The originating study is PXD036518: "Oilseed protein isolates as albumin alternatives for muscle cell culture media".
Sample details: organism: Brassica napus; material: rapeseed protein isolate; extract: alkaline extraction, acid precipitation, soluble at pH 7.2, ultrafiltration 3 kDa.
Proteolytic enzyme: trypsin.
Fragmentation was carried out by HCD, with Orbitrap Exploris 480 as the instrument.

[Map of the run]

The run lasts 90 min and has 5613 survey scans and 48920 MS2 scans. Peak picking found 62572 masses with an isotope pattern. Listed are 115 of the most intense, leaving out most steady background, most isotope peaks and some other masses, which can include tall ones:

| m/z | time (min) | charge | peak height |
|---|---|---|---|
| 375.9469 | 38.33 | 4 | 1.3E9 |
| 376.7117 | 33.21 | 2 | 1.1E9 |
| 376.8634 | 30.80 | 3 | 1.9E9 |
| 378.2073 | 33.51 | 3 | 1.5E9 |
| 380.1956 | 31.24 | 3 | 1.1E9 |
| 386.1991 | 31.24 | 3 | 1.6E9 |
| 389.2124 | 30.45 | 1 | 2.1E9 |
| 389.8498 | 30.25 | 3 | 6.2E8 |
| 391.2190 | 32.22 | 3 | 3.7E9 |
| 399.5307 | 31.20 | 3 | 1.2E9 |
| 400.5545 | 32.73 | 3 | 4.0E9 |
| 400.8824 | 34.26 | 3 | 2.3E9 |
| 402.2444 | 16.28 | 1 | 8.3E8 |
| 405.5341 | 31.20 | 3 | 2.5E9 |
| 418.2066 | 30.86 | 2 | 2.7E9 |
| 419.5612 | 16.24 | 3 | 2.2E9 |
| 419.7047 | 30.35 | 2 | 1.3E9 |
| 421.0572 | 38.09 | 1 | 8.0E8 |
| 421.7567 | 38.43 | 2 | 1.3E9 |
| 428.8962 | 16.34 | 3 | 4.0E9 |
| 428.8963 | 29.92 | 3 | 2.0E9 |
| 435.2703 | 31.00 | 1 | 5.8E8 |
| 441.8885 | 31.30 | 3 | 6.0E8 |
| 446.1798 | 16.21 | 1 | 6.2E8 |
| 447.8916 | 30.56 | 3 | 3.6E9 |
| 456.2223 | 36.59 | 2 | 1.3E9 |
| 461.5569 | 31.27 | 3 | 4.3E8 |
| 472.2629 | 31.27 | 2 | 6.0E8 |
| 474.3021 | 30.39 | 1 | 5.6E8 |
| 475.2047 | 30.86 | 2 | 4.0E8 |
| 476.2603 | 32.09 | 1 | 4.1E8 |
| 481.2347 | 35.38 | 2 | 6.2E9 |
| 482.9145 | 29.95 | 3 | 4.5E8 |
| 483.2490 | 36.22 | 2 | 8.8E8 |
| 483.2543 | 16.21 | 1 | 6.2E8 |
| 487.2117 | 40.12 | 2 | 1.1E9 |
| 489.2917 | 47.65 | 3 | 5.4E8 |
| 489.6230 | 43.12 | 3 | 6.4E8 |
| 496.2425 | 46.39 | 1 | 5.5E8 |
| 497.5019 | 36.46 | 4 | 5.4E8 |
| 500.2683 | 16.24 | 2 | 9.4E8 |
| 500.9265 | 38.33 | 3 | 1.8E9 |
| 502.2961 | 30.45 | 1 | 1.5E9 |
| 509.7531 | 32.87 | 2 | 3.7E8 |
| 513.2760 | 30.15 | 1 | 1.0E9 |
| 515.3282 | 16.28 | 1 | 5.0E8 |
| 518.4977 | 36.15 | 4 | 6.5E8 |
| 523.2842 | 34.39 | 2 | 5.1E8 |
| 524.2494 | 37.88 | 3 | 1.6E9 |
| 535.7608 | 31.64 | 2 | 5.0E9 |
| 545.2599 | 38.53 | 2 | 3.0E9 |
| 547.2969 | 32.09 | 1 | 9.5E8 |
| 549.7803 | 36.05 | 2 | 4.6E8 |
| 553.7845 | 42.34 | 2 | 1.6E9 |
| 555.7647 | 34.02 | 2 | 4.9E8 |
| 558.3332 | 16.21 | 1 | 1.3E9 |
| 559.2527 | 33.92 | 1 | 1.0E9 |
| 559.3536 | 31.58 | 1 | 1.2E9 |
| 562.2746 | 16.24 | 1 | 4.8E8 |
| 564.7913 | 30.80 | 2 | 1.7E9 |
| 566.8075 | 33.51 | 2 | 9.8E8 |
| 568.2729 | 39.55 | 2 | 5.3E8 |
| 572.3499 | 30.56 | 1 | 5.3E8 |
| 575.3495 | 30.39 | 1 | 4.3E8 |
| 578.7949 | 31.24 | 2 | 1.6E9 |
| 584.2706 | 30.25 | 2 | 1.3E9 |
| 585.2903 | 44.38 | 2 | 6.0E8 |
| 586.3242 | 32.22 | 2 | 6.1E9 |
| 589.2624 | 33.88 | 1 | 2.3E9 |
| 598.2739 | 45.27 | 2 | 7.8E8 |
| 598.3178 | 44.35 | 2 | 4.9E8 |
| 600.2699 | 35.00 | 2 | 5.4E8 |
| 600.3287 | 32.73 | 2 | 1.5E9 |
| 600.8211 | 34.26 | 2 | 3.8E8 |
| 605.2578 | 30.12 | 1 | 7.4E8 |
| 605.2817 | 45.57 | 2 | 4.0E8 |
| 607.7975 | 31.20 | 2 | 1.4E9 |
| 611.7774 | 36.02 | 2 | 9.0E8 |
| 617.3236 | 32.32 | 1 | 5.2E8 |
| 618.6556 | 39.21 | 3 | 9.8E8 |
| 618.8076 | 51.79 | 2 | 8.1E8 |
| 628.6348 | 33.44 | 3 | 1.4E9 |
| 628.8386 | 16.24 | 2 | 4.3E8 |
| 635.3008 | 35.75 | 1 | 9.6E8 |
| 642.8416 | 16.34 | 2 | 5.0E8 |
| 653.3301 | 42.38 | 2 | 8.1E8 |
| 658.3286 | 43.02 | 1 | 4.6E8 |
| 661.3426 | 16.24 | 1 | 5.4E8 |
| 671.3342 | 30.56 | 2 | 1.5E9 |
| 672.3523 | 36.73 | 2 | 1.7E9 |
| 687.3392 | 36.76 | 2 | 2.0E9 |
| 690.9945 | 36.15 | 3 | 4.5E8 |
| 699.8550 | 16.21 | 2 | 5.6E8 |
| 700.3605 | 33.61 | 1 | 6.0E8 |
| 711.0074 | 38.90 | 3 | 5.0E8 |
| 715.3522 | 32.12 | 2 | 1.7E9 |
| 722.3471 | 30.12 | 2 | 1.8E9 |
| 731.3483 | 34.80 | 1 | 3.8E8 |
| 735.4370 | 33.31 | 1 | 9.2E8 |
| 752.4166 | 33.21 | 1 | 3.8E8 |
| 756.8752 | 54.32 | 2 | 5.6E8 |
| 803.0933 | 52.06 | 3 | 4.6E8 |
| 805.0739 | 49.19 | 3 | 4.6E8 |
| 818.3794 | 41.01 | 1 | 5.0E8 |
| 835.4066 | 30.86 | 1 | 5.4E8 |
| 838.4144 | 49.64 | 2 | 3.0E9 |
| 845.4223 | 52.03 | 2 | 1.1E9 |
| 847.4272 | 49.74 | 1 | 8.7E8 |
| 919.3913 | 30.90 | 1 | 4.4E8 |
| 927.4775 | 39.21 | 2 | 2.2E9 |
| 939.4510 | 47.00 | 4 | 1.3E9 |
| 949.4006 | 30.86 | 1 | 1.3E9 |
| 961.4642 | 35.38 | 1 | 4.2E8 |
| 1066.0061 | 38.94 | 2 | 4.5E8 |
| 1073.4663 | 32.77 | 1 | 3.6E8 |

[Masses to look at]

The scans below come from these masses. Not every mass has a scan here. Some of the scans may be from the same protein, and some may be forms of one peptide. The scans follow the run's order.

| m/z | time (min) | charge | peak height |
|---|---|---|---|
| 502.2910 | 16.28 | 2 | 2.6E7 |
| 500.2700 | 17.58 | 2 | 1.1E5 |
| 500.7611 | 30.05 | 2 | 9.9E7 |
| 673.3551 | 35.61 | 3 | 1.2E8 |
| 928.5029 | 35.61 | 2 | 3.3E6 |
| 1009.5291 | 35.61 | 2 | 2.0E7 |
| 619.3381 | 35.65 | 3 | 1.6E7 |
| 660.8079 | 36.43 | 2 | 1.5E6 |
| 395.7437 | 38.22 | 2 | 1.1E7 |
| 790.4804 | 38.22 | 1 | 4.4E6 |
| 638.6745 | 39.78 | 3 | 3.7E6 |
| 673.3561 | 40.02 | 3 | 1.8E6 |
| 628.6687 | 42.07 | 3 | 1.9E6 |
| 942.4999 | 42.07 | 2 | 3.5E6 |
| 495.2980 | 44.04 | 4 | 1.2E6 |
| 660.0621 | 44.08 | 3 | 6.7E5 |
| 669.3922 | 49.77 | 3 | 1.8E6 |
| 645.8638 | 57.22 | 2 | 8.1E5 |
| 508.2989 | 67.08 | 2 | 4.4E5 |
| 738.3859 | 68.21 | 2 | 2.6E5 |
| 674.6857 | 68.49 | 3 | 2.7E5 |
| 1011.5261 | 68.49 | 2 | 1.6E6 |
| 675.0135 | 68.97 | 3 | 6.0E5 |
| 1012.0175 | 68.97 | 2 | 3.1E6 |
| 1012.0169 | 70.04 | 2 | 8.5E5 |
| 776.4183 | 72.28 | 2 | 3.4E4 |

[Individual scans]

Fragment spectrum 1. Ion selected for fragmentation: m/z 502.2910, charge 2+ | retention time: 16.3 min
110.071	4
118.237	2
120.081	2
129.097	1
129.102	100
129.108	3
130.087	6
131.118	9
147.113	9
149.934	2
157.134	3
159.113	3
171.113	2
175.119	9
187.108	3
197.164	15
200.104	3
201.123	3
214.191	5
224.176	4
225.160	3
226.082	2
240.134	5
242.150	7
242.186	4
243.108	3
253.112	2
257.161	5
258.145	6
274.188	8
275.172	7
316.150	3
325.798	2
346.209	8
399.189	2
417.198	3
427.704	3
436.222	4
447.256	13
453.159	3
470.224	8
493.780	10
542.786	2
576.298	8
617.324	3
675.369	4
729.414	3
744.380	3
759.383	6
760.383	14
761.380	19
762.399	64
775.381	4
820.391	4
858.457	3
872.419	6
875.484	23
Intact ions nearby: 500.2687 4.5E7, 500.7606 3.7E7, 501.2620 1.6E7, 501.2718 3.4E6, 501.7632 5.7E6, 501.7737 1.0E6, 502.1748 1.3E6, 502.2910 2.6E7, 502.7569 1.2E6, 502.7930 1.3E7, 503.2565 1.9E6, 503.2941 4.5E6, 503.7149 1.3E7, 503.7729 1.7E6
Leading candidate: KISVETAQK - 99%
Assigned peaks: 129.102 is y1-H2O | 130.087 is y1-NH3 | 147.113 is y1 | 214.191 is a2 | 224.176 is b2-H2O | 225.160 is b2-NH3 | 242.186 is b2 | 257.161 is y2-H2O | 258.145 is y2-NH3 | 275.172 is y2 | 316.150 is internal SVE | 346.209 is y3 | 417.198 is internal SVET | 447.256 is y4 | 493.780 is prec-NH3 2+ | 576.298 is y5 | 675.369 is y6 | 729.414 is b7 | 762.399 is y7 | 858.457 is y8-NH3 | 875.484 is y8

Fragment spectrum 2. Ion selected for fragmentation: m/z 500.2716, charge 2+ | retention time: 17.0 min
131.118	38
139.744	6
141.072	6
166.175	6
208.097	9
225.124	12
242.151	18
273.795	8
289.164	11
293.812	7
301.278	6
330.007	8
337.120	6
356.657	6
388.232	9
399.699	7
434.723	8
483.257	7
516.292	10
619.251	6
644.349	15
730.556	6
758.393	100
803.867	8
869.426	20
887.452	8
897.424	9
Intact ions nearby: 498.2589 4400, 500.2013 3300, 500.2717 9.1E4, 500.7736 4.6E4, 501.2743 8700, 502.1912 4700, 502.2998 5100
Leading candidate: LQNQQVNR - 99%
Assigned peaks: 225.124 is b2-NH3 | 242.151 is b2 | 289.164 is y2 | 388.232 is y3 | 516.292 is y4 | 644.349 is y5 | 758.393 is y6 | 869.426 is y7-NH3

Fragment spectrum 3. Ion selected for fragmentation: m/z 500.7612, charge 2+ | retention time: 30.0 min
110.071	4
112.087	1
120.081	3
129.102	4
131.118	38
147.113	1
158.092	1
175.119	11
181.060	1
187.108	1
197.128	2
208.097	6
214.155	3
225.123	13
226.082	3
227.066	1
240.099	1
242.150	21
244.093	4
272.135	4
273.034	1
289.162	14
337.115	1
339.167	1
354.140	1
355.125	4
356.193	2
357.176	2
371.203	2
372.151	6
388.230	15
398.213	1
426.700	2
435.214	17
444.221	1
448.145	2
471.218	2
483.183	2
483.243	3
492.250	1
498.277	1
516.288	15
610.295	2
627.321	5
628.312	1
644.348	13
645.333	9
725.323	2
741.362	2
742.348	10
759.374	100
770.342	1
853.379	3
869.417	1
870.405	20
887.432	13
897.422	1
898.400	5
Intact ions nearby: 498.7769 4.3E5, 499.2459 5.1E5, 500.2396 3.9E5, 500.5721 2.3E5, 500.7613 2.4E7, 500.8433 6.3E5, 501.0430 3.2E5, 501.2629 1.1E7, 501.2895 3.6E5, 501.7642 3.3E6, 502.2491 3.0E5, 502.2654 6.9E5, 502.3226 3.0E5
Compared with scan 2, this peptide measures about 0.98 Da heavier. Shared peaks include scan 2's b2, y2, y3, y4 and y5. Moved by the same mass: that scan's y6 to 759.374.
Leading candidate: LQN(+0.98)QQVNR - 55%; else LQNQ(+0.98)QVNR - 45%
Localization is not certain.
Assigned peaks, assuming the first: 112.087 is immonium R-NH3 | 158.092 is y1-NH3 | 175.119 is y1 | 214.155 is a2 | 225.123 is b2-NH3 | 242.150 is b2 | 244.093 is internal QN(+0.98) | 272.135 is y2-NH3 | 289.162 is y2 | 339.167 is b3-H2O | 356.193 is internal QQV | 357.176 is b3 | 371.203 is y3-NH3 | 372.151 is internal QN(+0.98)Q | 388.230 is y3 | 444.221 is y7 2+ | 471.218 is internal N(+0.98)QQV | 492.250 is prec-NH3 2+ | 498.277 is y4-H2O | 516.288 is y4 | 627.321 is y5-NH3 | 644.348 is y5 | 742.348 is y6-NH3 | 759.374 is y6 | 870.405 is y7-NH3 | 887.432 is y7

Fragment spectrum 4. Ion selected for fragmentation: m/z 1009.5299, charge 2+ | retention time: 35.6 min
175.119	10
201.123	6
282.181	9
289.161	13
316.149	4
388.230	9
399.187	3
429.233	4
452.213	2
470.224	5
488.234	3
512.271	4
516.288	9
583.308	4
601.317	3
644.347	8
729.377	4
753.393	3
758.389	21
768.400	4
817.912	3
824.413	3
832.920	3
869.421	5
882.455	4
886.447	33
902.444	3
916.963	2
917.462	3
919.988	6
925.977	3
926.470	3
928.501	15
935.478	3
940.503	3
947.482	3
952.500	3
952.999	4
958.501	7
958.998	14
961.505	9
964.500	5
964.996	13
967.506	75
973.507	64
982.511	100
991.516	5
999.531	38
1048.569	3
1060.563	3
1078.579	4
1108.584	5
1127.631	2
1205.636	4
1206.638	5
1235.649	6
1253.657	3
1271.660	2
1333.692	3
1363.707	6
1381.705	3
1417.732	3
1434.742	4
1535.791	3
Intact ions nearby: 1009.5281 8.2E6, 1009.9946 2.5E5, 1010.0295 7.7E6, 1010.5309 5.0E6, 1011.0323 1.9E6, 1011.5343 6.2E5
Compared with scan 2, the neutral mass is about 1018.52 Da heavier. Shared peaks include scan 2's y2, y3, y4, y5 and y6.
Leading candidate: ISVETAQK(+162.05)LQNQQVNR - 90%
Assigned peaks: 175.119 is y1 | 201.123 is b2 | 282.181 is b3-H2O | 289.161 is y2 | 316.149 is internal SVE | 388.230 is y3 | 429.233 is b4 | 512.271 is b5-H2O | 516.288 is y4 | 583.308 is b6-H2O | 601.317 is b6 | 644.347 is y5 | 729.377 is b7 | 758.389 is y6 | 869.421 is y7-NH3 | 886.447 is y7 | 982.511 is y8-NH3 | 999.531 is y8 | 1417.732 is y10

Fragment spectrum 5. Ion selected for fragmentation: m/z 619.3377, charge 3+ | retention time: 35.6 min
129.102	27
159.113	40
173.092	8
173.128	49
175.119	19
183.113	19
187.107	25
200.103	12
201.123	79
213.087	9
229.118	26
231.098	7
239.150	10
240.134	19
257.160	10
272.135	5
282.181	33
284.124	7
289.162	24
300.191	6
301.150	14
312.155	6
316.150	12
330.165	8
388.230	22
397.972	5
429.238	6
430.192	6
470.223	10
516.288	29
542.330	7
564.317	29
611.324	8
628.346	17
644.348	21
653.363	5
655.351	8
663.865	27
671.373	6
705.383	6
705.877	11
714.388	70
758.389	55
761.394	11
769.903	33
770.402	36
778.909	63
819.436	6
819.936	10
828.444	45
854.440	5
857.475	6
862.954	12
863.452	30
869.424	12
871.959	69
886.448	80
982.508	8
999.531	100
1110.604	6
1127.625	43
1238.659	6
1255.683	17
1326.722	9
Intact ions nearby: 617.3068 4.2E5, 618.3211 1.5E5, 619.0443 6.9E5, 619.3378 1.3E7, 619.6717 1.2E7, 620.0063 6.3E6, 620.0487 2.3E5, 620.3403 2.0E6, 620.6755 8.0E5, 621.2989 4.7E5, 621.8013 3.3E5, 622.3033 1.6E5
Against scan 4, the neutral mass is about 162.05 Da lighter. Shared peaks include scan 4's y1, y2, y3, y4, y5, y6, y7 and y8. Shifted by that mass: scan 4's y10 to 1255.683.
Leading candidate: ISVETAQKLQNQQVNR - 99%
Assigned peaks: 159.113 is internal SV-CO | 173.092 is internal TA | 173.128 is a2 | 175.119 is y1 | 183.113 is b2-H2O | 187.107 is internal SV | 200.103 is internal AQ | 201.123 is b2 | 213.087 is internal ET-H2O | 229.118 is internal VE | 231.098 is internal ET | 257.160 is internal QK | 272.135 is y2-NH3 | 282.181 is b3-H2O | 289.162 is y2 | 300.191 is b3 | 301.150 is internal TAQ | 312.155 is internal VET-H2O | 316.150 is internal SVE | 330.165 is internal VET | 388.230 is y3 | 429.238 is b4 | 430.192 is internal ETAQ | 516.288 is y4 | 564.317 is y9 2+ | 628.346 is y10 2+ | 644.348 is y5 | 655.351 is y11-NH3 2+ | 663.865 is y11 2+ | 705.383 is y12-H2O 2+ | 705.877 is y12-NH3 2+ | 714.388 is y12 2+ | 758.389 is y6 | 769.903 is y13-H2O 2+ | 770.402 is y13-NH3 2+ | 778.909 is y13 2+ | 819.436 is y14-H2O 2+ | 819.936 is y14-NH3 2+ | 828.444 is y14 2+ | 857.475 is b8 | 862.954 is y15-H2O 2+ | 863.452 is y15-NH3 2+ | 869.424 is y7-NH3 | 871.959 is y15 2+ | 886.448 is y7 | 982.508 is y8-NH3 | 999.531 is y8 | 1110.604 is y9-NH3 | 1127.625 is y9 | 1238.659 is y10-NH3 | 1255.683 is y10 | 1326.722 is y11

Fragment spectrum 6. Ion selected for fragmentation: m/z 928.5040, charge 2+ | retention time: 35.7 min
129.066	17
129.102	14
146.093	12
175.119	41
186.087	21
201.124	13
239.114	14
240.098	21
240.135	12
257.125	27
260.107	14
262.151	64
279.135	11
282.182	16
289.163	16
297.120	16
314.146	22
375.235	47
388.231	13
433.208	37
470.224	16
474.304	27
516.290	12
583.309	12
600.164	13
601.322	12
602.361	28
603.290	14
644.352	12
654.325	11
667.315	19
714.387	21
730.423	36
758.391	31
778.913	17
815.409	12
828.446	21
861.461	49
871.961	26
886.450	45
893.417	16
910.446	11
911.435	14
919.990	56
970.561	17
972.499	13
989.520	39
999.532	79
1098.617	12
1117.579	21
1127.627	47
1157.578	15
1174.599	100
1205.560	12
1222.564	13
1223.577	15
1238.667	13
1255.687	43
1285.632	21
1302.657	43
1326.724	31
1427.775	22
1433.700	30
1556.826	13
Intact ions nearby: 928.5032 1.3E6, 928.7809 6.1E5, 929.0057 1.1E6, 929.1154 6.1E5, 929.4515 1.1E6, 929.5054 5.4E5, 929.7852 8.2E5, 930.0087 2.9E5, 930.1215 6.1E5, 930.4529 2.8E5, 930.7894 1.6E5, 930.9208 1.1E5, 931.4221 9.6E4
The same neutral mass as scan 5, in a different charge state and at about the same time. The peaks in common include scan 5's y8, y9, y10, y11, y12 2+, y13 2+, y14 2+ and y15 2+.
Leading candidate: ISVETAQKLQNQQVNR - 99%
Assigned peaks: 175.119 is y1 | 201.124 is b2 | 257.125 is internal QQ | 282.182 is b3-H2O | 289.163 is y2 | 388.231 is y3 | 516.290 is y4 | 583.309 is b6-H2O | 601.322 is b6 | 644.352 is y5 | 714.387 is y12 2+ | 758.391 is y6 | 778.913 is y13 2+ | 828.446 is y14 2+ | 871.961 is y15 2+ | 886.450 is y7 | 919.990 is prec-NH3 2+ | 970.561 is b9 | 999.532 is y8 | 1098.617 is b10 | 1127.627 is y9 | 1238.667 is y10-NH3 | 1255.687 is y10 | 1326.724 is y11 | 1427.775 is y12 | 1556.826 is y13

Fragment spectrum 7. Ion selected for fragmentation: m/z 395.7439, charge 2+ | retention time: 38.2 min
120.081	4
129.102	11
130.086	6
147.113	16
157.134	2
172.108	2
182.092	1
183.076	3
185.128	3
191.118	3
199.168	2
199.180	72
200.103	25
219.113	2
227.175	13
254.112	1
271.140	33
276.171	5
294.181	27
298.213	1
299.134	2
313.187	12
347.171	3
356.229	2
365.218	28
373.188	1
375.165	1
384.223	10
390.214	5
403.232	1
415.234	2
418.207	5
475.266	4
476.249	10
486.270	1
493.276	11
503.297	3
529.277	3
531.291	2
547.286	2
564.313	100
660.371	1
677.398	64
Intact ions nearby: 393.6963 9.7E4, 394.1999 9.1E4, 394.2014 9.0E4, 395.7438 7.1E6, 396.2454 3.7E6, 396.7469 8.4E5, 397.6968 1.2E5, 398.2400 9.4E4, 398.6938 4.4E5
Leading candidate: ILAQAFK - 99%
Assigned peaks: 120.081 is immonium F | 129.102 is y1-H2O | 130.086 is y1-NH3 | 147.113 is y1 | 157.134 is internal LA-CO | 172.108 is internal AQ-CO | 185.128 is internal LA | 191.118 is internal AF-CO | 199.180 is a2 | 200.103 is internal AQ | 219.113 is internal AF | 227.175 is b2 | 271.140 is internal AQA | 276.171 is y2-H2O | 294.181 is y2 | 298.213 is b3 | 313.187 is internal LAQ | 347.171 is internal QAF | 365.218 is y3 | 384.223 is internal LAQA | 418.207 is internal AQAF | 475.266 is y4-H2O | 476.249 is y4-NH3 | 493.276 is y4 | 547.286 is y5-NH3 | 564.313 is y5 | 660.371 is y6-NH3 | 677.398 is y6

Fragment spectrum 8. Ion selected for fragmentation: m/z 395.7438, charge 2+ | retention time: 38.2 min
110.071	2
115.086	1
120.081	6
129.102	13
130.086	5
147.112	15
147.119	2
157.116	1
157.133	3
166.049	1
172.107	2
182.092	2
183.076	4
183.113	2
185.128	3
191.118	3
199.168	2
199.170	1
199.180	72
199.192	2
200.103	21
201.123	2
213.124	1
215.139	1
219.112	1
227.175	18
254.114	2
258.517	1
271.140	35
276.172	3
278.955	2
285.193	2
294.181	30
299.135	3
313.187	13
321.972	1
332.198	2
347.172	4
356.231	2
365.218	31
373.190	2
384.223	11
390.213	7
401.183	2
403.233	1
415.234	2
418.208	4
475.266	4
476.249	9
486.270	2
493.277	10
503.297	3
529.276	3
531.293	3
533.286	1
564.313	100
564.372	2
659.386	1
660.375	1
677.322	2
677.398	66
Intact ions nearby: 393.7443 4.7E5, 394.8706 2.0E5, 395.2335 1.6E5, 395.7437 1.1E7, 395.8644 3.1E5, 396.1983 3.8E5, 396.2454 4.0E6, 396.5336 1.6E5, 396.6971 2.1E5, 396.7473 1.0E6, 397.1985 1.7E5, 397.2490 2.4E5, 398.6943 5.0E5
Same precursor as scan 7 and at about the same time. The peaks in common include scan 7's b2, y1, y2, y3, y4, y5 and y6.
Leading candidate: ILAQAFK - 99%
Assigned peaks: 120.081 is immonium F | 129.102 is y1-H2O | 130.086 is y1-NH3 | 147.112 is y1 | 157.133 is internal LA-CO | 172.107 is internal AQ-CO | 185.128 is internal LA | 191.118 is internal AF-CO | 199.180 is a2 | 200.103 is internal AQ | 219.112 is internal AF | 227.175 is b2 | 271.140 is internal AQA | 276.172 is y2-H2O | 294.181 is y2 | 313.187 is internal LAQ | 347.172 is internal QAF | 365.218 is y3 | 384.223 is internal LAQA | 418.208 is internal AQAF | 475.266 is y4-H2O | 476.249 is y4-NH3 | 493.277 is y4 | 564.313 is y5 | 660.375 is y6-NH3 | 677.398 is y6

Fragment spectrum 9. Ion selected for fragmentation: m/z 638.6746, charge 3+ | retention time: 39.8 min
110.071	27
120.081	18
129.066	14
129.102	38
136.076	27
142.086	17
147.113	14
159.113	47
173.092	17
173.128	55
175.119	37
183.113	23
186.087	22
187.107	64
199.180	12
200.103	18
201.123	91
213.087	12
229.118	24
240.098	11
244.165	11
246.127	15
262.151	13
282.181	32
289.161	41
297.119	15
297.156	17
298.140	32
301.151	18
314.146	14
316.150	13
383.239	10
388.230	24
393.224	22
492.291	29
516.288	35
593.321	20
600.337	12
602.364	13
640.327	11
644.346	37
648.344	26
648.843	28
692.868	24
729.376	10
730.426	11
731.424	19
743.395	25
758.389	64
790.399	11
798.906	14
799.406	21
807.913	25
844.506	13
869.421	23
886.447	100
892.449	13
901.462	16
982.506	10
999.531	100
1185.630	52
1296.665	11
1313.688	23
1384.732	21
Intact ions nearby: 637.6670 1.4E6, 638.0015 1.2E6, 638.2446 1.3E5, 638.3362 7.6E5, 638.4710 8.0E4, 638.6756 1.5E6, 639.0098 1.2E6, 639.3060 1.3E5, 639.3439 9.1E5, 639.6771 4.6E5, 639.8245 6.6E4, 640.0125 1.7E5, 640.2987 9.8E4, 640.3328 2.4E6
Relative to scan 6, the neutral mass is about 58.01 Da heavier. The peaks in common include that scan's y1, y2, y3, y4, y5, y6, y7 and y8. Moved by the same mass, divided by the ion's charge: scan 6's y9 to 1185.630, y10 to 1313.688, y11 to 1384.732, y12 2+ to 743.395, y13 2+ to 807.913.
Leading candidate: ISVETAQK(+58.01)LQNQQVNR - 75%; else something unlisted - 25%
Assigned peaks: 159.113 is internal SV-CO | 173.092 is internal TA | 173.128 is a2 | 175.119 is y1 | 183.113 is b2-H2O | 187.107 is internal SV | 200.103 is internal AQ | 201.123 is b2 | 229.118 is internal VE | 282.181 is b3-H2O | 289.161 is y2 | 298.140 is internal SVE-H2O | 301.151 is internal TAQ | 316.150 is internal SVE | 388.230 is y3 | 516.288 is y4 | 593.321 is y9 2+ | 644.346 is y5 | 692.868 is y11 2+ | 729.376 is b7 | 743.395 is y12 2+ | 758.389 is y6 | 798.906 is y13-H2O 2+ | 799.406 is y13-NH3 2+ | 807.913 is y13 2+ | 869.421 is y7-NH3 | 886.447 is y7 | 892.449 is y15-NH3 2+ | 982.506 is y8-NH3 | 999.531 is y8 | 1185.630 is y9 | 1296.665 is y10-NH3 | 1313.688 is y10 | 1384.732 is y11

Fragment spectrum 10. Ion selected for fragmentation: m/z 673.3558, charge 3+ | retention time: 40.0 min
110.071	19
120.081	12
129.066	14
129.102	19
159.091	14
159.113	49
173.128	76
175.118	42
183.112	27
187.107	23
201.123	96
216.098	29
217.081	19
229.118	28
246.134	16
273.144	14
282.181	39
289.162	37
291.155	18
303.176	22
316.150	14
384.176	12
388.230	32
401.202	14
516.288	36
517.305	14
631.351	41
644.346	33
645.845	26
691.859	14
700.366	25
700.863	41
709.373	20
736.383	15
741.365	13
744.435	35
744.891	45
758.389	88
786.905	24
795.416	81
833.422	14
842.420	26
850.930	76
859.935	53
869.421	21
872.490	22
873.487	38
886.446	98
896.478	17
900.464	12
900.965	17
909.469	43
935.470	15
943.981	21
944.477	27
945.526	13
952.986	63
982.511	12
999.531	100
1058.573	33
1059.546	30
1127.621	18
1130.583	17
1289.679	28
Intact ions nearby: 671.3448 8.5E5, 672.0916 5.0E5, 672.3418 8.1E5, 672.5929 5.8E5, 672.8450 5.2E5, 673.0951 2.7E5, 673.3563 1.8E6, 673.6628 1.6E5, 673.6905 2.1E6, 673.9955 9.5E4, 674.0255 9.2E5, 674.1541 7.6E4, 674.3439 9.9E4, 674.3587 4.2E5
Leading candidate: no reliable match

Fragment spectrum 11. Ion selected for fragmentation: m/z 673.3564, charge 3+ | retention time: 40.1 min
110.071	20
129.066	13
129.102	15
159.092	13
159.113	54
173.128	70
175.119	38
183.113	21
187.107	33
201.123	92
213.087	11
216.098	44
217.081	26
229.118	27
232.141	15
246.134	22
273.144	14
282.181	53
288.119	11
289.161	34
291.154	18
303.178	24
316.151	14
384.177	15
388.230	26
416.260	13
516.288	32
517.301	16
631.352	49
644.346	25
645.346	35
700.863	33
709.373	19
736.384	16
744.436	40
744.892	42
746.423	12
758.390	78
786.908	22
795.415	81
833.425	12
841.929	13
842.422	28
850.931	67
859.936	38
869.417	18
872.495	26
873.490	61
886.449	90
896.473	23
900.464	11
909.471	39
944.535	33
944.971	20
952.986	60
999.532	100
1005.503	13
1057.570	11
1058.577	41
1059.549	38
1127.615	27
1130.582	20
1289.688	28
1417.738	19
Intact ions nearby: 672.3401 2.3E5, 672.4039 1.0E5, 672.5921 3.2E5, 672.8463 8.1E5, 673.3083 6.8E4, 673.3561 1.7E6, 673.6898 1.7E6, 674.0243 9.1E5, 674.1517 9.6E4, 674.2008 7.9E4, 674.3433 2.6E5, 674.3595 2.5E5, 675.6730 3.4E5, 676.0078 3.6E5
Leading candidate: unknown

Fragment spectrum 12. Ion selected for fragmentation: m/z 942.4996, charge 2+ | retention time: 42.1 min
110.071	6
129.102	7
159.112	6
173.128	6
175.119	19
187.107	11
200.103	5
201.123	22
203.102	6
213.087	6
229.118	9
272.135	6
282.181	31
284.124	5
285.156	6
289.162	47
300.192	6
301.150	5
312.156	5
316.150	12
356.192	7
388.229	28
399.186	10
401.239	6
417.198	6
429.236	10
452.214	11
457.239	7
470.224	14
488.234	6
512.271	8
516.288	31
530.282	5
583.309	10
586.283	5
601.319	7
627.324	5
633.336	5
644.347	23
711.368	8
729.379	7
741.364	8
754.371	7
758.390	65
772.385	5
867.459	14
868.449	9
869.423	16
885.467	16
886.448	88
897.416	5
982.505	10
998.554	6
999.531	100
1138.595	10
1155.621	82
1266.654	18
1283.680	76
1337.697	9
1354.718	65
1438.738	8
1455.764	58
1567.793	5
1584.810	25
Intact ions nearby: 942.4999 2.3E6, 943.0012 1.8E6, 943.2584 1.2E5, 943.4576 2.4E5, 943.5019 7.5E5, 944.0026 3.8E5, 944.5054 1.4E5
Compared with scan 6, this peptide measures about 27.99 Da heavier. Recurring here: scan 6's y1, y2, y3, y4, y5, y6, y7 and y8. Moved by the same mass: scan 6's b9 to 998.554, y9 to 1155.621, y10 to 1283.680, y11 to 1354.718, y12 to 1455.764.
Leading candidate: ISVETAQK(+27.99)LQNQQVNR - 90%
Assigned peaks: 159.112 is internal SV-CO | 173.128 is a2 | 175.119 is y1 | 187.107 is internal SV | 200.103 is internal AQ | 201.123 is b2 | 229.118 is internal VE | 272.135 is y2-NH3 | 282.181 is b3-H2O | 285.156 is internal QK(+27.99) | 289.162 is y2 | 300.192 is b3 | 301.150 is internal TAQ | 316.150 is internal SVE | 356.192 is internal AQK(+27.99) | 388.229 is y3 | 401.239 is a4 | 417.198 is internal SVET | 429.236 is b4 | 457.239 is internal TAQK(+27.99) | 512.271 is b5-H2O | 516.288 is y4 | 530.282 is b5 | 583.309 is b6-H2O | 601.319 is b6 | 627.324 is y5-NH3 | 644.347 is y5 | 711.368 is b7-H2O | 729.379 is b7 | 741.364 is y6-NH3 | 758.390 is y6 | 867.459 is b8-H2O | 869.423 is y7-NH3 | 885.467 is b8 | 886.448 is y7 | 982.505 is y8-NH3 | 998.554 is b9 | 999.531 is y8 | 1138.595 is y9-NH3 | 1155.621 is y9 | 1266.654 is y10-NH3 | 1283.680 is y10 | 1337.697 is y11-NH3 | 1354.718 is y11 | 1438.738 is y12-NH3 | 1455.764 is y12 | 1567.793 is y13-NH3 | 1584.810 is y13

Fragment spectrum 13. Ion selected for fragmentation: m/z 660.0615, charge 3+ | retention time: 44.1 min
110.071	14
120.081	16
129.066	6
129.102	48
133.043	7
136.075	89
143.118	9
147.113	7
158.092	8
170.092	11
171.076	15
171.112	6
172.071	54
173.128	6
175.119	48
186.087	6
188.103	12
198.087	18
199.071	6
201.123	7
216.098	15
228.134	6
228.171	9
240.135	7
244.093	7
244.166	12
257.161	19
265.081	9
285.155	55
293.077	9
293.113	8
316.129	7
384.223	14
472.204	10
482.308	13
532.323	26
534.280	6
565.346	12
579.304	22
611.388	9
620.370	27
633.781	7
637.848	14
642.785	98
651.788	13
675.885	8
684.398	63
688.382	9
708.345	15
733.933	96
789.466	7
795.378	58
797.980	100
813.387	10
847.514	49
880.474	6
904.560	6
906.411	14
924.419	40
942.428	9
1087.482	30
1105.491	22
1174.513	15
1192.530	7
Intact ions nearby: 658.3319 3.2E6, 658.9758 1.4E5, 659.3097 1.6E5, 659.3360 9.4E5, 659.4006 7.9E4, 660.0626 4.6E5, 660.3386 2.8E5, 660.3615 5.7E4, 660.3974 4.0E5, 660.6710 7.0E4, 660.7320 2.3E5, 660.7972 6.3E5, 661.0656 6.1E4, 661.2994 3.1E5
Leading candidate: GNIVKVQGQFGVIRPPLR - 90%
Assigned peaks: 120.081 is immonium F | 158.092 is y1-NH3 | 172.071 is b2 | 175.119 is y1 | 186.087 is internal QG | 228.134 is internal NI | 228.171 is internal VK | 257.161 is a3 | 285.155 is b3 | 384.223 is b4 | 482.308 is y4 | 565.346 is y15 3+ | 611.388 is b6 | 620.370 is y11 2+ | 675.885 is y12-NH3 2+ | 684.398 is y12 2+ | 733.933 is y13 2+ | 789.466 is y14-NH3 2+ | 797.980 is y14 2+ | 847.514 is y15 2+

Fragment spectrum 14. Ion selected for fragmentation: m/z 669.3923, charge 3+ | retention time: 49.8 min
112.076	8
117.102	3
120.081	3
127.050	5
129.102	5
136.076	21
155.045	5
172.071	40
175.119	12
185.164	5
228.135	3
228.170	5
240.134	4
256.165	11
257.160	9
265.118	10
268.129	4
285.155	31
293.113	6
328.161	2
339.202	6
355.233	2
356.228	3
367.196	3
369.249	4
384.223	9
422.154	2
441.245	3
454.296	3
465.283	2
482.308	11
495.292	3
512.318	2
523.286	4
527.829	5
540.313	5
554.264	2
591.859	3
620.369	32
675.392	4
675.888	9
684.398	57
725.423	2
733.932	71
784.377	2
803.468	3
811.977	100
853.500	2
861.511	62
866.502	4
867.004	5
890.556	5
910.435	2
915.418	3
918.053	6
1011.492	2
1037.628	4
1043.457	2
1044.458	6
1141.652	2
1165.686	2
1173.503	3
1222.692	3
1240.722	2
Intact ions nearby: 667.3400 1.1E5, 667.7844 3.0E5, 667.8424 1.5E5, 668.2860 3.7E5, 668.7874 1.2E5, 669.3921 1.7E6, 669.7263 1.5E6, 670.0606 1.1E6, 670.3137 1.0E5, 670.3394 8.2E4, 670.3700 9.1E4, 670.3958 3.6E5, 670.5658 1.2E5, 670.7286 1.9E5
Compared with scan 13, the neutral mass is about 27.99 Da heavier. Recurring here: scan 13's b2, b3, b4, y1, y4, y11 2+, y12 2+ and y13 2+. Shifted by that mass, divided by the ion's charge: scan 13's y14 2+ to 811.977, y15 2+ to 861.511.
Leading candidate: GNIVK(+27.99)VQGQFGVIRPPLR - 90%
Assigned peaks: 120.081 is immonium F | 155.045 is b2-NH3 | 172.071 is b2 | 175.119 is y1 | 228.135 is internal NI | 228.170 is internal VK(+27.99)-CO | 256.165 is internal VK(+27.99) | 257.160 is a3 | 268.129 is b3-NH3 | 285.155 is b3 | 355.233 is internal VK(+27.99)V | 356.228 is a4 | 367.196 is b4-NH3 | 369.249 is internal IVK(+27.99) | 384.223 is b4 | 441.245 is internal K(+27.99)VQG | 454.296 is y8 2+ | 465.283 is y4-NH3 | 482.308 is y4 | 512.318 is a5 | 523.286 is b5-NH3 | 527.829 is y9 2+ | 540.313 is b5 | 591.859 is y10 2+ | 620.369 is y11 2+ | 684.398 is y12 2+ | 725.423 is y13-NH3 2+ | 733.932 is y13 2+ | 803.468 is y14-NH3 2+ | 811.977 is y14 2+ | 861.511 is y15 2+ | 890.556 is y8-NH3 | 918.053 is y16 2+ | 1037.628 is y9-NH3 | 1165.686 is y10-NH3

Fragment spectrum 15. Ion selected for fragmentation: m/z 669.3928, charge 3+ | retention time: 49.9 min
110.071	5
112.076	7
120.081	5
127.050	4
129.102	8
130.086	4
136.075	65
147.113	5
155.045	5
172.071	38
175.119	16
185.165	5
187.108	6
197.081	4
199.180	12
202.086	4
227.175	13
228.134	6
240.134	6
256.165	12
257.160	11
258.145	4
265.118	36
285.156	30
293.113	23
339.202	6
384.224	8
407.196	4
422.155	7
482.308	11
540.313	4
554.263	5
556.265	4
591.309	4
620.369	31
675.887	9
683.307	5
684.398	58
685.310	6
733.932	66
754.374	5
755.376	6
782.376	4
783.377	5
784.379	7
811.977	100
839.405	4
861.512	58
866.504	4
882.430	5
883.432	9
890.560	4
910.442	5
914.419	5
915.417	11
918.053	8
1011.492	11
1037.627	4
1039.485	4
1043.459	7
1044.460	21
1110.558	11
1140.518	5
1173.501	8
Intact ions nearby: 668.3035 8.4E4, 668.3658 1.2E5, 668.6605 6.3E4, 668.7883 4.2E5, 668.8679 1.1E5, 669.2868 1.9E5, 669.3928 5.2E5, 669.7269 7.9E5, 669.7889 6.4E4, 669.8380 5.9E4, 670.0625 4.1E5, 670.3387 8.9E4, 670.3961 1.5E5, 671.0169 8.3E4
Leading candidate: GNIVK(+27.99)VQGQFGVIRPPLR - 40%; else something unlisted - 60%
Assigned peaks: 120.081 is immonium F | 155.045 is b2-NH3 | 172.071 is b2 | 175.119 is y1 | 228.134 is internal NI | 256.165 is internal VK(+27.99) | 257.160 is a3 | 285.156 is b3 | 384.224 is b4 | 482.308 is y4 | 540.313 is b5 | 620.369 is y11 2+ | 684.398 is y12 2+ | 733.932 is y13 2+ | 811.977 is y14 2+ | 861.512 is y15 2+ | 890.560 is y8-NH3 | 918.053 is y16 2+ | 1037.627 is y9-NH3

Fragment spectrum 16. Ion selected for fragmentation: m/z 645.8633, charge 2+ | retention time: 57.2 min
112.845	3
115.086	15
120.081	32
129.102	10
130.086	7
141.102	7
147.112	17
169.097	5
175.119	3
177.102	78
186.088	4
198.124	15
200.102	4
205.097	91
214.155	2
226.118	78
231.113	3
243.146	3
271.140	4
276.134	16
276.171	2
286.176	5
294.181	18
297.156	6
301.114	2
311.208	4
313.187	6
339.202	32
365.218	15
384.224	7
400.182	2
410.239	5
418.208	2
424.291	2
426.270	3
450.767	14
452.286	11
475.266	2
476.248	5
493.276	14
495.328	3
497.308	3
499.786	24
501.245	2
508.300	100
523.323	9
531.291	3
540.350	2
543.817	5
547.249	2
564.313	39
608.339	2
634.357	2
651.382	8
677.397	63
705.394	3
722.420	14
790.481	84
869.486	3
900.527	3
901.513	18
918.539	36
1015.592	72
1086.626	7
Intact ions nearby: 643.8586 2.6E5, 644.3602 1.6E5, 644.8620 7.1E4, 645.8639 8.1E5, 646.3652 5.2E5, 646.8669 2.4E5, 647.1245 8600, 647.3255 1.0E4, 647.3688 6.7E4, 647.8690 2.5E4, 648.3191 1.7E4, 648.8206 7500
Against scan 7, the neutral mass is about 500.24 Da heavier. The peaks in common include scan 7's y1, y2, y3, y4, y5 and y6.
Leading candidate: GFAPQILAQAFK - 99%
Assigned peaks: 120.081 is immonium F | 129.102 is y1-H2O | 130.086 is y1-NH3 | 141.102 is internal AP-CO | 147.112 is y1 | 169.097 is internal AP | 177.102 is a2 | 198.124 is internal PQ-CO | 200.102 is internal AQ | 205.097 is b2 | 226.118 is internal PQ | 271.140 is internal AQA | 276.134 is b3 | 276.171 is y2-H2O | 294.181 is y2 | 297.156 is internal APQ | 313.187 is internal LAQ | 339.202 is y6 2+ | 365.218 is y3 | 384.224 is internal LAQA | 410.239 is internal APQI | 418.208 is internal AQAF | 426.270 is internal QILA | 452.286 is internal PQIL | 475.266 is y4-H2O | 476.248 is y4-NH3 | 493.276 is y4 | 499.786 is y9-NH3 2+ | 501.245 is b5 | 508.300 is y9 2+ | 523.323 is internal PQILA | 543.817 is y10 2+ | 564.313 is y5 | 651.382 is internal PQILAQ | 677.397 is y6 | 790.481 is y7 | 901.513 is y8-NH3 | 918.539 is y8 | 1015.592 is y9 | 1086.626 is y10

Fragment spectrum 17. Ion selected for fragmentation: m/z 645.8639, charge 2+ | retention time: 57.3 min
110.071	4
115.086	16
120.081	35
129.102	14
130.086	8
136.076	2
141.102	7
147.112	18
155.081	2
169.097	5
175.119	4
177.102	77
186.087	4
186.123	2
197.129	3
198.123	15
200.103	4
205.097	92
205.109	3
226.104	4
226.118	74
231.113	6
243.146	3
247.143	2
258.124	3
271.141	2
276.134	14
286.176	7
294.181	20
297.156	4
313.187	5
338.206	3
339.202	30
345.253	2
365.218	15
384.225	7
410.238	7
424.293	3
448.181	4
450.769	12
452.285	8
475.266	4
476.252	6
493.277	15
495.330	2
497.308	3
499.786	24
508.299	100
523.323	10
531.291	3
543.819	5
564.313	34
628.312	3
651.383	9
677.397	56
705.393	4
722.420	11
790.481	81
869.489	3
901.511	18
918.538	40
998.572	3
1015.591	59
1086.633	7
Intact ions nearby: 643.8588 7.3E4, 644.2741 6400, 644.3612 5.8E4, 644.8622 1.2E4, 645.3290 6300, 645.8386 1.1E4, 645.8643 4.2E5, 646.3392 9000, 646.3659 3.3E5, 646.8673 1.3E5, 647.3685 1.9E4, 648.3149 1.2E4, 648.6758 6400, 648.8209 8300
Same precursor as scan 16 and at about the same time. Recurring here: scan 16's y6, y6 2+, y7, y8, y9, y9 2+, y10 and y10 2+.
Leading candidate: GFAPQILAQAFK - 99%
Assigned peaks: 120.081 is immonium F | 129.102 is y1-H2O | 130.086 is y1-NH3 | 141.102 is internal AP-CO | 147.112 is y1 | 169.097 is internal AP | 177.102 is a2 | 198.123 is internal PQ-CO | 200.103 is internal AQ | 205.097 is b2 | 226.118 is internal PQ | 258.124 is b3-H2O | 271.141 is internal AQA | 276.134 is b3 | 294.181 is y2 | 297.156 is internal APQ | 313.187 is internal LAQ | 339.202 is y6 2+ | 365.218 is y3 | 384.225 is internal LAQA | 410.238 is internal APQI | 452.285 is internal PQIL | 475.266 is y4-H2O | 476.252 is y4-NH3 | 493.277 is y4 | 499.786 is y9-NH3 2+ | 508.299 is y9 2+ | 523.323 is internal PQILA | 543.819 is y10 2+ | 564.313 is y5 | 651.383 is internal PQILAQ | 677.397 is y6 | 790.481 is y7 | 901.511 is y8-NH3 | 918.538 is y8 | 998.572 is y9-NH3 | 1015.591 is y9 | 1086.633 is y10

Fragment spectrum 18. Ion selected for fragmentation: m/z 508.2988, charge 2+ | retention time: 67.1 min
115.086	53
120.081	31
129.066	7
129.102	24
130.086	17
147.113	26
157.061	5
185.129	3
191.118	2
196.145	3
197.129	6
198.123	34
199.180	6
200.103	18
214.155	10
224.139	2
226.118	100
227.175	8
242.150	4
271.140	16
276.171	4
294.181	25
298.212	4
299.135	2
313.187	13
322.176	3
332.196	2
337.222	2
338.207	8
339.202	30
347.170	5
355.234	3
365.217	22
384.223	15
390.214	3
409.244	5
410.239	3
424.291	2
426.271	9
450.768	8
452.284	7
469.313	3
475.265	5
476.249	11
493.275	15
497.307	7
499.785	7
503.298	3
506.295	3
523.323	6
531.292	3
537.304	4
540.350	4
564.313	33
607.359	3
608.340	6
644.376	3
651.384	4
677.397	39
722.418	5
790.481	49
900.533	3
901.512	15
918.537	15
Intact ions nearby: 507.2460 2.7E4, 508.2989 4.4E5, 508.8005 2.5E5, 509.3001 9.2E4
Against scan 7, the neutral mass is about 225.11 Da heavier. The peaks in common include scan 7's y1, y2, y3, y4, y5 and y6. Moved by the same mass: that scan's b2 to 452.284 (b4 here), b3 to 523.323 (b5 here).
Leading candidate: PQILAQAFK - 99%
Assigned peaks: 120.081 is immonium F | 129.102 is y1-H2O | 130.086 is y1-NH3 | 147.113 is y1 | 185.129 is internal LA | 198.123 is a2 | 199.180 is internal IL-CO | 200.103 is internal AQ | 214.155 is internal QI-CO | 226.118 is b2 | 227.175 is internal IL | 242.150 is internal QI | 271.140 is internal AQA | 276.171 is y2-H2O | 294.181 is y2 | 298.212 is internal ILA | 313.187 is internal LAQ | 322.176 is b3-NH3 | 339.202 is b3 | 347.170 is internal QAF | 355.234 is internal QIL | 365.217 is y3 | 384.223 is internal LAQA | 424.291 is a4 | 426.271 is internal QILA | 452.284 is b4 | 475.265 is y4-H2O | 476.249 is y4-NH3 | 493.275 is y4 | 499.785 is prec-NH3 2+ | 506.295 is b5-NH3 | 523.323 is b5 | 564.313 is y5 | 651.384 is b6 | 677.397 is y6 | 722.418 is b7 | 790.481 is y7 | 901.512 is y8-NH3 | 918.537 is y8

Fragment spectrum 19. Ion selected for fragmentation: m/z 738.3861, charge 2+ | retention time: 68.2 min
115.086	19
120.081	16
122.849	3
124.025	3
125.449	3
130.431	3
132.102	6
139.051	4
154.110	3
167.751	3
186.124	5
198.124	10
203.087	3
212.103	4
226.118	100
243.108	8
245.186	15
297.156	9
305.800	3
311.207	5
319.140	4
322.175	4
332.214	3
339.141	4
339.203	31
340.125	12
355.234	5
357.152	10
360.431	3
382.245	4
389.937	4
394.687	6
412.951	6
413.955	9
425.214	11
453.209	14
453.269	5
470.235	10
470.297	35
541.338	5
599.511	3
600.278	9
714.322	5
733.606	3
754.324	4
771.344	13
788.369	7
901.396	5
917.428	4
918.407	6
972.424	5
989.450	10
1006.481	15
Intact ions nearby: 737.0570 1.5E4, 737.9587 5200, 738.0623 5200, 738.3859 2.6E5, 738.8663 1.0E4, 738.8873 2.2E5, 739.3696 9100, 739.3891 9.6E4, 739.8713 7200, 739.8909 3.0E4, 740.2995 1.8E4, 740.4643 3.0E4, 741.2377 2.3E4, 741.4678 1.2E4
Leading candidate: QNNIFNGFAPQIL - 99%
Assigned peaks: 120.081 is immonium F | 132.102 is y1 | 198.124 is internal PQ-CO | 226.118 is internal PQ | 243.108 is b2 | 245.186 is y2 | 297.156 is internal APQ | 319.140 is internal FNG | 339.141 is b3-H2O | 339.203 is internal PQI | 340.125 is b3-NH3 | 355.234 is y3-H2O | 357.152 is b3 | 453.209 is b4-NH3 | 453.269 is y4-NH3 | 470.235 is b4 | 470.297 is y4 | 541.338 is y5 | 600.278 is b5-NH3 | 714.322 is b6-NH3 | 771.344 is b7-NH3 | 788.369 is b7 | 917.428 is b8-H2O | 918.407 is b8-NH3 | 989.450 is b9-NH3 | 1006.481 is b9

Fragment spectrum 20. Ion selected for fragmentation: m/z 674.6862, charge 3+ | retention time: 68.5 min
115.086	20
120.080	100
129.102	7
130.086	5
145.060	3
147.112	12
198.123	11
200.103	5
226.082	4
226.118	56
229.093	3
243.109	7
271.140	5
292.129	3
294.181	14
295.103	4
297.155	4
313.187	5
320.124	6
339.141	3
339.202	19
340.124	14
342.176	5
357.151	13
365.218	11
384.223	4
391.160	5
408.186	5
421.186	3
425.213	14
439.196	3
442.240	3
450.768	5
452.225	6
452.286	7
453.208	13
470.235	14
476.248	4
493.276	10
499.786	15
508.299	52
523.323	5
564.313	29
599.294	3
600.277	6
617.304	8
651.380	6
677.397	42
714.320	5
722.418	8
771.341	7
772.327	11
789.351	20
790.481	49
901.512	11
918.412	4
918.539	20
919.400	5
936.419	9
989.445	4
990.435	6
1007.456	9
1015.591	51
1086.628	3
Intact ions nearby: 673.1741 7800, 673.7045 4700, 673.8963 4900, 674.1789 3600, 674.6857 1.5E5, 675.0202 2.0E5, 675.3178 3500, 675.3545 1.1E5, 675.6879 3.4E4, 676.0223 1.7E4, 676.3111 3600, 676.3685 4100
Against scan 19, the neutral mass is about 546.28 Da heavier. Recurring here: scan 19's b2, b3 and b4.
Leading candidate: QNNIFN(+0.98)GFAPQILAQAFK - 95%
Assigned peaks: 120.080 is immonium F | 129.102 is y1-H2O | 130.086 is y1-NH3 | 147.112 is y1 | 198.123 is internal PQ-CO | 200.103 is internal AQ | 226.082 is b2-NH3 | 226.118 is internal PQ | 229.093 is internal NN | 243.109 is b2 | 271.140 is internal AQA | 294.181 is y2 | 297.155 is internal APQ | 313.187 is internal LAQ | 320.124 is internal FN(+0.98)G | 339.141 is b3-H2O | 339.202 is y6 2+ | 340.124 is b3-NH3 | 342.176 is internal NNI | 357.151 is b3 | 365.218 is y3 | 384.223 is internal LAQA | 391.160 is internal N(+0.98)GFA | 442.240 is a4 | 452.225 is b4-H2O | 452.286 is internal PQIL | 453.208 is b4-NH3 | 470.235 is b4 | 476.248 is y4-NH3 | 493.276 is y4 | 499.786 is y9-NH3 2+ | 508.299 is y9 2+ | 523.323 is internal PQILA | 564.313 is y5 | 599.294 is b5-H2O | 600.277 is b5-NH3 | 617.304 is b5 | 651.380 is internal PQILAQ | 677.397 is y6 | 714.320 is b6-H2O | 771.341 is b7-H2O | 772.327 is b7-NH3 | 789.351 is b7 | 790.481 is y7 | 901.512 is y8-NH3 | 918.412 is b8-H2O | 918.539 is y8 | 919.400 is b8-NH3 | 936.419 is b8 | 989.445 is b9-H2O | 990.435 is b9-NH3 | 1007.456 is b9 | 1015.591 is y9 | 1086.628 is y10

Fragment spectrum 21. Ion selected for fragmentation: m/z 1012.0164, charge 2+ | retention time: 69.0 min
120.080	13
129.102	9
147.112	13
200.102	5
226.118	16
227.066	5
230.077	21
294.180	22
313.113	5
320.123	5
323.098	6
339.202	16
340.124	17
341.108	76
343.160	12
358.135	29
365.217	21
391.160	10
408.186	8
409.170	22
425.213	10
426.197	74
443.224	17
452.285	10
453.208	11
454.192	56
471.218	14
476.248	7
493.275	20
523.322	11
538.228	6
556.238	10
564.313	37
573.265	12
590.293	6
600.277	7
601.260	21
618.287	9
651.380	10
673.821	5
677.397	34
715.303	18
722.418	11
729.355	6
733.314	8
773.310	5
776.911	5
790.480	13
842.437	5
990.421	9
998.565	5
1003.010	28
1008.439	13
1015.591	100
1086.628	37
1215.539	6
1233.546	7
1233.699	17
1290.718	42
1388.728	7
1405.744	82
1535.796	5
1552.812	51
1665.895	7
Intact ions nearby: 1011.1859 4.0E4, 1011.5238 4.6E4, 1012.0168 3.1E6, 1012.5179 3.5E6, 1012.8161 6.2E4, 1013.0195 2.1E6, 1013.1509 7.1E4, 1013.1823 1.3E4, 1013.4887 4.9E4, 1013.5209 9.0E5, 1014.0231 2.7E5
Compared with scan 20, the neutral mass is about 0.98 Da heavier. The peaks in common include that scan's y2, y3, y4, y5, y6, y7, y9 and y10. Moved by the same mass: that scan's b3 to 358.135, b4 to 471.218, b5 to 618.287, b9 to 1008.439.
Leading candidate: QN(+0.98)NIFN(+0.98)GFAPQILAQAFK - 95%
Assigned peaks: 120.080 is immonium F | 129.102 is y1-H2O | 147.112 is y1 | 200.102 is internal AQ | 226.118 is internal PQ | 227.066 is b2-NH3 | 230.077 is internal N(+0.98)N | 294.180 is y2 | 320.123 is internal FN(+0.98)G | 339.202 is internal PQI | 340.124 is b3-H2O | 341.108 is b3-NH3 | 343.160 is internal N(+0.98)NI | 358.135 is b3 | 365.217 is y3 | 391.160 is internal N(+0.98)GFA | 443.224 is a4 | 452.285 is internal PQIL | 453.208 is b4-H2O | 454.192 is b4-NH3 | 471.218 is b4 | 476.248 is y4-NH3 | 493.275 is y4 | 523.322 is internal PQILA | 564.313 is y5 | 590.293 is a5 | 600.277 is b5-H2O | 601.260 is b5-NH3 | 618.287 is b5 | 651.380 is internal PQILAQ | 677.397 is y6 | 715.303 is b6-H2O | 733.314 is b6 | 773.310 is b7-NH3 | 776.911 is y14 2+ | 790.480 is y7 | 990.421 is b9-H2O | 998.565 is y9-NH3 | 1003.010 is prec-H2O 2+ | 1008.439 is b9 | 1015.591 is y9 | 1086.628 is y10 | 1215.539 is b11-H2O | 1233.546 is b11 | 1233.699 is y11 | 1290.718 is y12 | 1388.728 is y13-NH3 | 1405.744 is y13 | 1535.796 is y14-NH3 | 1552.812 is y14 | 1665.895 is y15

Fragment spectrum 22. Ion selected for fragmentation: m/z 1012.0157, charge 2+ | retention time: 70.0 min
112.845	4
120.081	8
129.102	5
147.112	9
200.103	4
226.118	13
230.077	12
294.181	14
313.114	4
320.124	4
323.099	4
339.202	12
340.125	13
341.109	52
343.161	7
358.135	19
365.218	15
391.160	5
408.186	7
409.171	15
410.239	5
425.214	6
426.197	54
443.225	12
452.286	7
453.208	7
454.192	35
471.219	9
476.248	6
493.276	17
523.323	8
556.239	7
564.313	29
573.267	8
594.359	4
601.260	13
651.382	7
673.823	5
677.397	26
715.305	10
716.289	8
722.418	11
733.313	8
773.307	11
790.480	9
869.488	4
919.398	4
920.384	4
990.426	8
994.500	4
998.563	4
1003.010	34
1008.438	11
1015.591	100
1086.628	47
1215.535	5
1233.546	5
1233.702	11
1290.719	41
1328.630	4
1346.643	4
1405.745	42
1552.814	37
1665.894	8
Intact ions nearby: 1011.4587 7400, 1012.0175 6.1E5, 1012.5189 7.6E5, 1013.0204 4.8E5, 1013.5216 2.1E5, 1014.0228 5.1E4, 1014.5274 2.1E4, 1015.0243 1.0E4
The same precursor as scan 21. Recurring here: scan 21's y7, y9, y10, y11, y12, y13, y14 and y15.
Leading candidate: QN(+0.98)NIFN(+0.98)GFAPQILAQAFK - 80%; else QNN(+0.98)IFN(+0.98)GFAPQILAQAFK - 15%
Localization is not certain.
Assigned peaks, assuming the first: 120.081 is immonium F | 129.102 is y1-H2O | 147.112 is y1 | 200.103 is internal AQ | 226.118 is internal PQ | 230.077 is internal N(+0.98)N | 294.181 is y2 | 320.124 is internal FN(+0.98)G | 339.202 is internal PQI | 340.125 is b3-H2O | 341.109 is b3-NH3 | 343.161 is internal N(+0.98)NI | 358.135 is b3 | 365.218 is y3 | 391.160 is internal N(+0.98)GFA | 410.239 is internal APQI | 443.225 is a4 | 452.286 is internal PQIL | 453.208 is b4-H2O | 454.192 is b4-NH3 | 471.219 is b4 | 476.248 is y4-NH3 | 493.276 is y4 | 523.323 is internal PQILA | 564.313 is y5 | 601.260 is b5-NH3 | 651.382 is internal PQILAQ | 677.397 is y6 | 715.305 is b6-H2O | 716.289 is b6-NH3 | 733.313 is b6 | 773.307 is b7-NH3 | 790.480 is y7 | 919.398 is b8-H2O | 920.384 is b8-NH3 | 990.426 is b9-H2O | 998.563 is y9-NH3 | 1003.010 is prec-H2O 2+ | 1008.438 is b9 | 1015.591 is y9 | 1086.628 is y10 | 1215.535 is b11-H2O | 1233.546 is b11 | 1233.702 is y11 | 1290.719 is y12 | 1328.630 is b12-H2O | 1346.643 is b12 | 1405.745 is y13 | 1552.814 is y14 | 1665.894 is y15

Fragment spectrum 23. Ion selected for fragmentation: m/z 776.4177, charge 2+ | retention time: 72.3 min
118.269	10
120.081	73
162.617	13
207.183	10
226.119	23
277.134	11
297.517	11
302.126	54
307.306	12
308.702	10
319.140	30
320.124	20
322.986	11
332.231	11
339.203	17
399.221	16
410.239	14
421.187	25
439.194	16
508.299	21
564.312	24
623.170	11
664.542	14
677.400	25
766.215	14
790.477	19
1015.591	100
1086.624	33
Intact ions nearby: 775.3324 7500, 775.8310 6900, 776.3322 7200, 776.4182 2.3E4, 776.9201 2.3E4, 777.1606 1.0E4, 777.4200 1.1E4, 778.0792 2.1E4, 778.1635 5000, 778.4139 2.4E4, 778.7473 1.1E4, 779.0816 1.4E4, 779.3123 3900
Relative to scan 17, the neutral mass is about 261.11 Da heavier. The peaks in common include scan 17's y5, y6, y7, y9, y9 2+ and y10.
Leading candidate: FNGFAPQILAQAFK - 90%
Assigned peaks: 120.081 is immonium F | 226.119 is internal PQ | 319.140 is b3 | 339.203 is internal PQI | 410.239 is internal APQI | 508.299 is y9 2+ | 564.312 is y5 | 677.400 is y6 | 790.477 is y7 | 1015.591 is y9 | 1086.624 is y10

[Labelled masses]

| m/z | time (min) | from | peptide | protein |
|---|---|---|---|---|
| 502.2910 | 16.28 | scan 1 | KISVETAQK | CRU4 |
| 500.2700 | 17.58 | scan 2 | LQNQQVNR | CRU4 |
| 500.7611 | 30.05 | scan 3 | LQN(+0.98)QQVNR (site uncertain) | CRU4 |
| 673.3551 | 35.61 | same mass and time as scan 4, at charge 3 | ISVETAQK(+162.05)LQNQQVNR | CRU4 |
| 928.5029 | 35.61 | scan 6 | ISVETAQKLQNQQVNR | CRU4 |
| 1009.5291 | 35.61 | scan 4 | ISVETAQK(+162.05)LQNQQVNR | CRU4 |
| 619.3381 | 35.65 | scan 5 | ISVETAQKLQNQQVNR | CRU4 |
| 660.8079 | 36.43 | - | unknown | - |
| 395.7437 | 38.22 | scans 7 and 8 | ILAQAFK | CRU4 |
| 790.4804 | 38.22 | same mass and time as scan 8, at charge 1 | ILAQAFK | CRU4 |
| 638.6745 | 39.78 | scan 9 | ISVETAQK(+58.01)LQNQQVNR (uncertain) | CRU4, if the peptide is right |
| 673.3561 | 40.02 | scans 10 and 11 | unknown | - |
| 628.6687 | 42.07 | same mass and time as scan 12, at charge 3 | ISVETAQK(+27.99)LQNQQVNR | CRU4 |
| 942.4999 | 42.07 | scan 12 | ISVETAQK(+27.99)LQNQQVNR | CRU4 |
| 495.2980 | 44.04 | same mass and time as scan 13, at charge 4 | GNIVKVQGQFGVIRPPLR | CRU4 |
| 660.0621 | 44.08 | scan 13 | GNIVKVQGQFGVIRPPLR | CRU4 |
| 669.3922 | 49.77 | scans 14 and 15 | GNIVK(+27.99)VQGQFGVIRPPLR | CRU4 |
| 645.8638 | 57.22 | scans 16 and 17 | GFAPQILAQAFK | CRU4 |
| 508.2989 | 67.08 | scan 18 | PQILAQAFK | CRU4 |
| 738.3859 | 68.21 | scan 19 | QNNIFNGFAPQIL | CRU4 |
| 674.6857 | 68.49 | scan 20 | QNNIFN(+0.98)GFAPQILAQAFK | CRU4 |
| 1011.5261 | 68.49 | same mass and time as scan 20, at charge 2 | QNNIFN(+0.98)GFAPQILAQAFK | CRU4 |
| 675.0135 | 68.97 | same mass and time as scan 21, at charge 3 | QN(+0.98)NIFN(+0.98)GFAPQILAQAFK | CRU4 |
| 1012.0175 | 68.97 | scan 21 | QN(+0.98)NIFN(+0.98)GFAPQILAQAFK | CRU4 |
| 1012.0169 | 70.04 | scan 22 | QN(+0.98)NIFN(+0.98)GFAPQILAQAFK (site uncertain) | CRU4 |
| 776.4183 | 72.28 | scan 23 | FNGFAPQILAQAFK | CRU4 |

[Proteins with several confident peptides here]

- Scans 1, 2, 3, 4, 5, 6, 7, 8, 12, 13, 14, 16, 17, 18, 19, 20, 21, 22 and 23: 10 peptides of Cruciferin CRU4 (CRU4, P33522). These scans cover residues 212-263 of its 465 residues. Scans 9 and 15 may belong here too.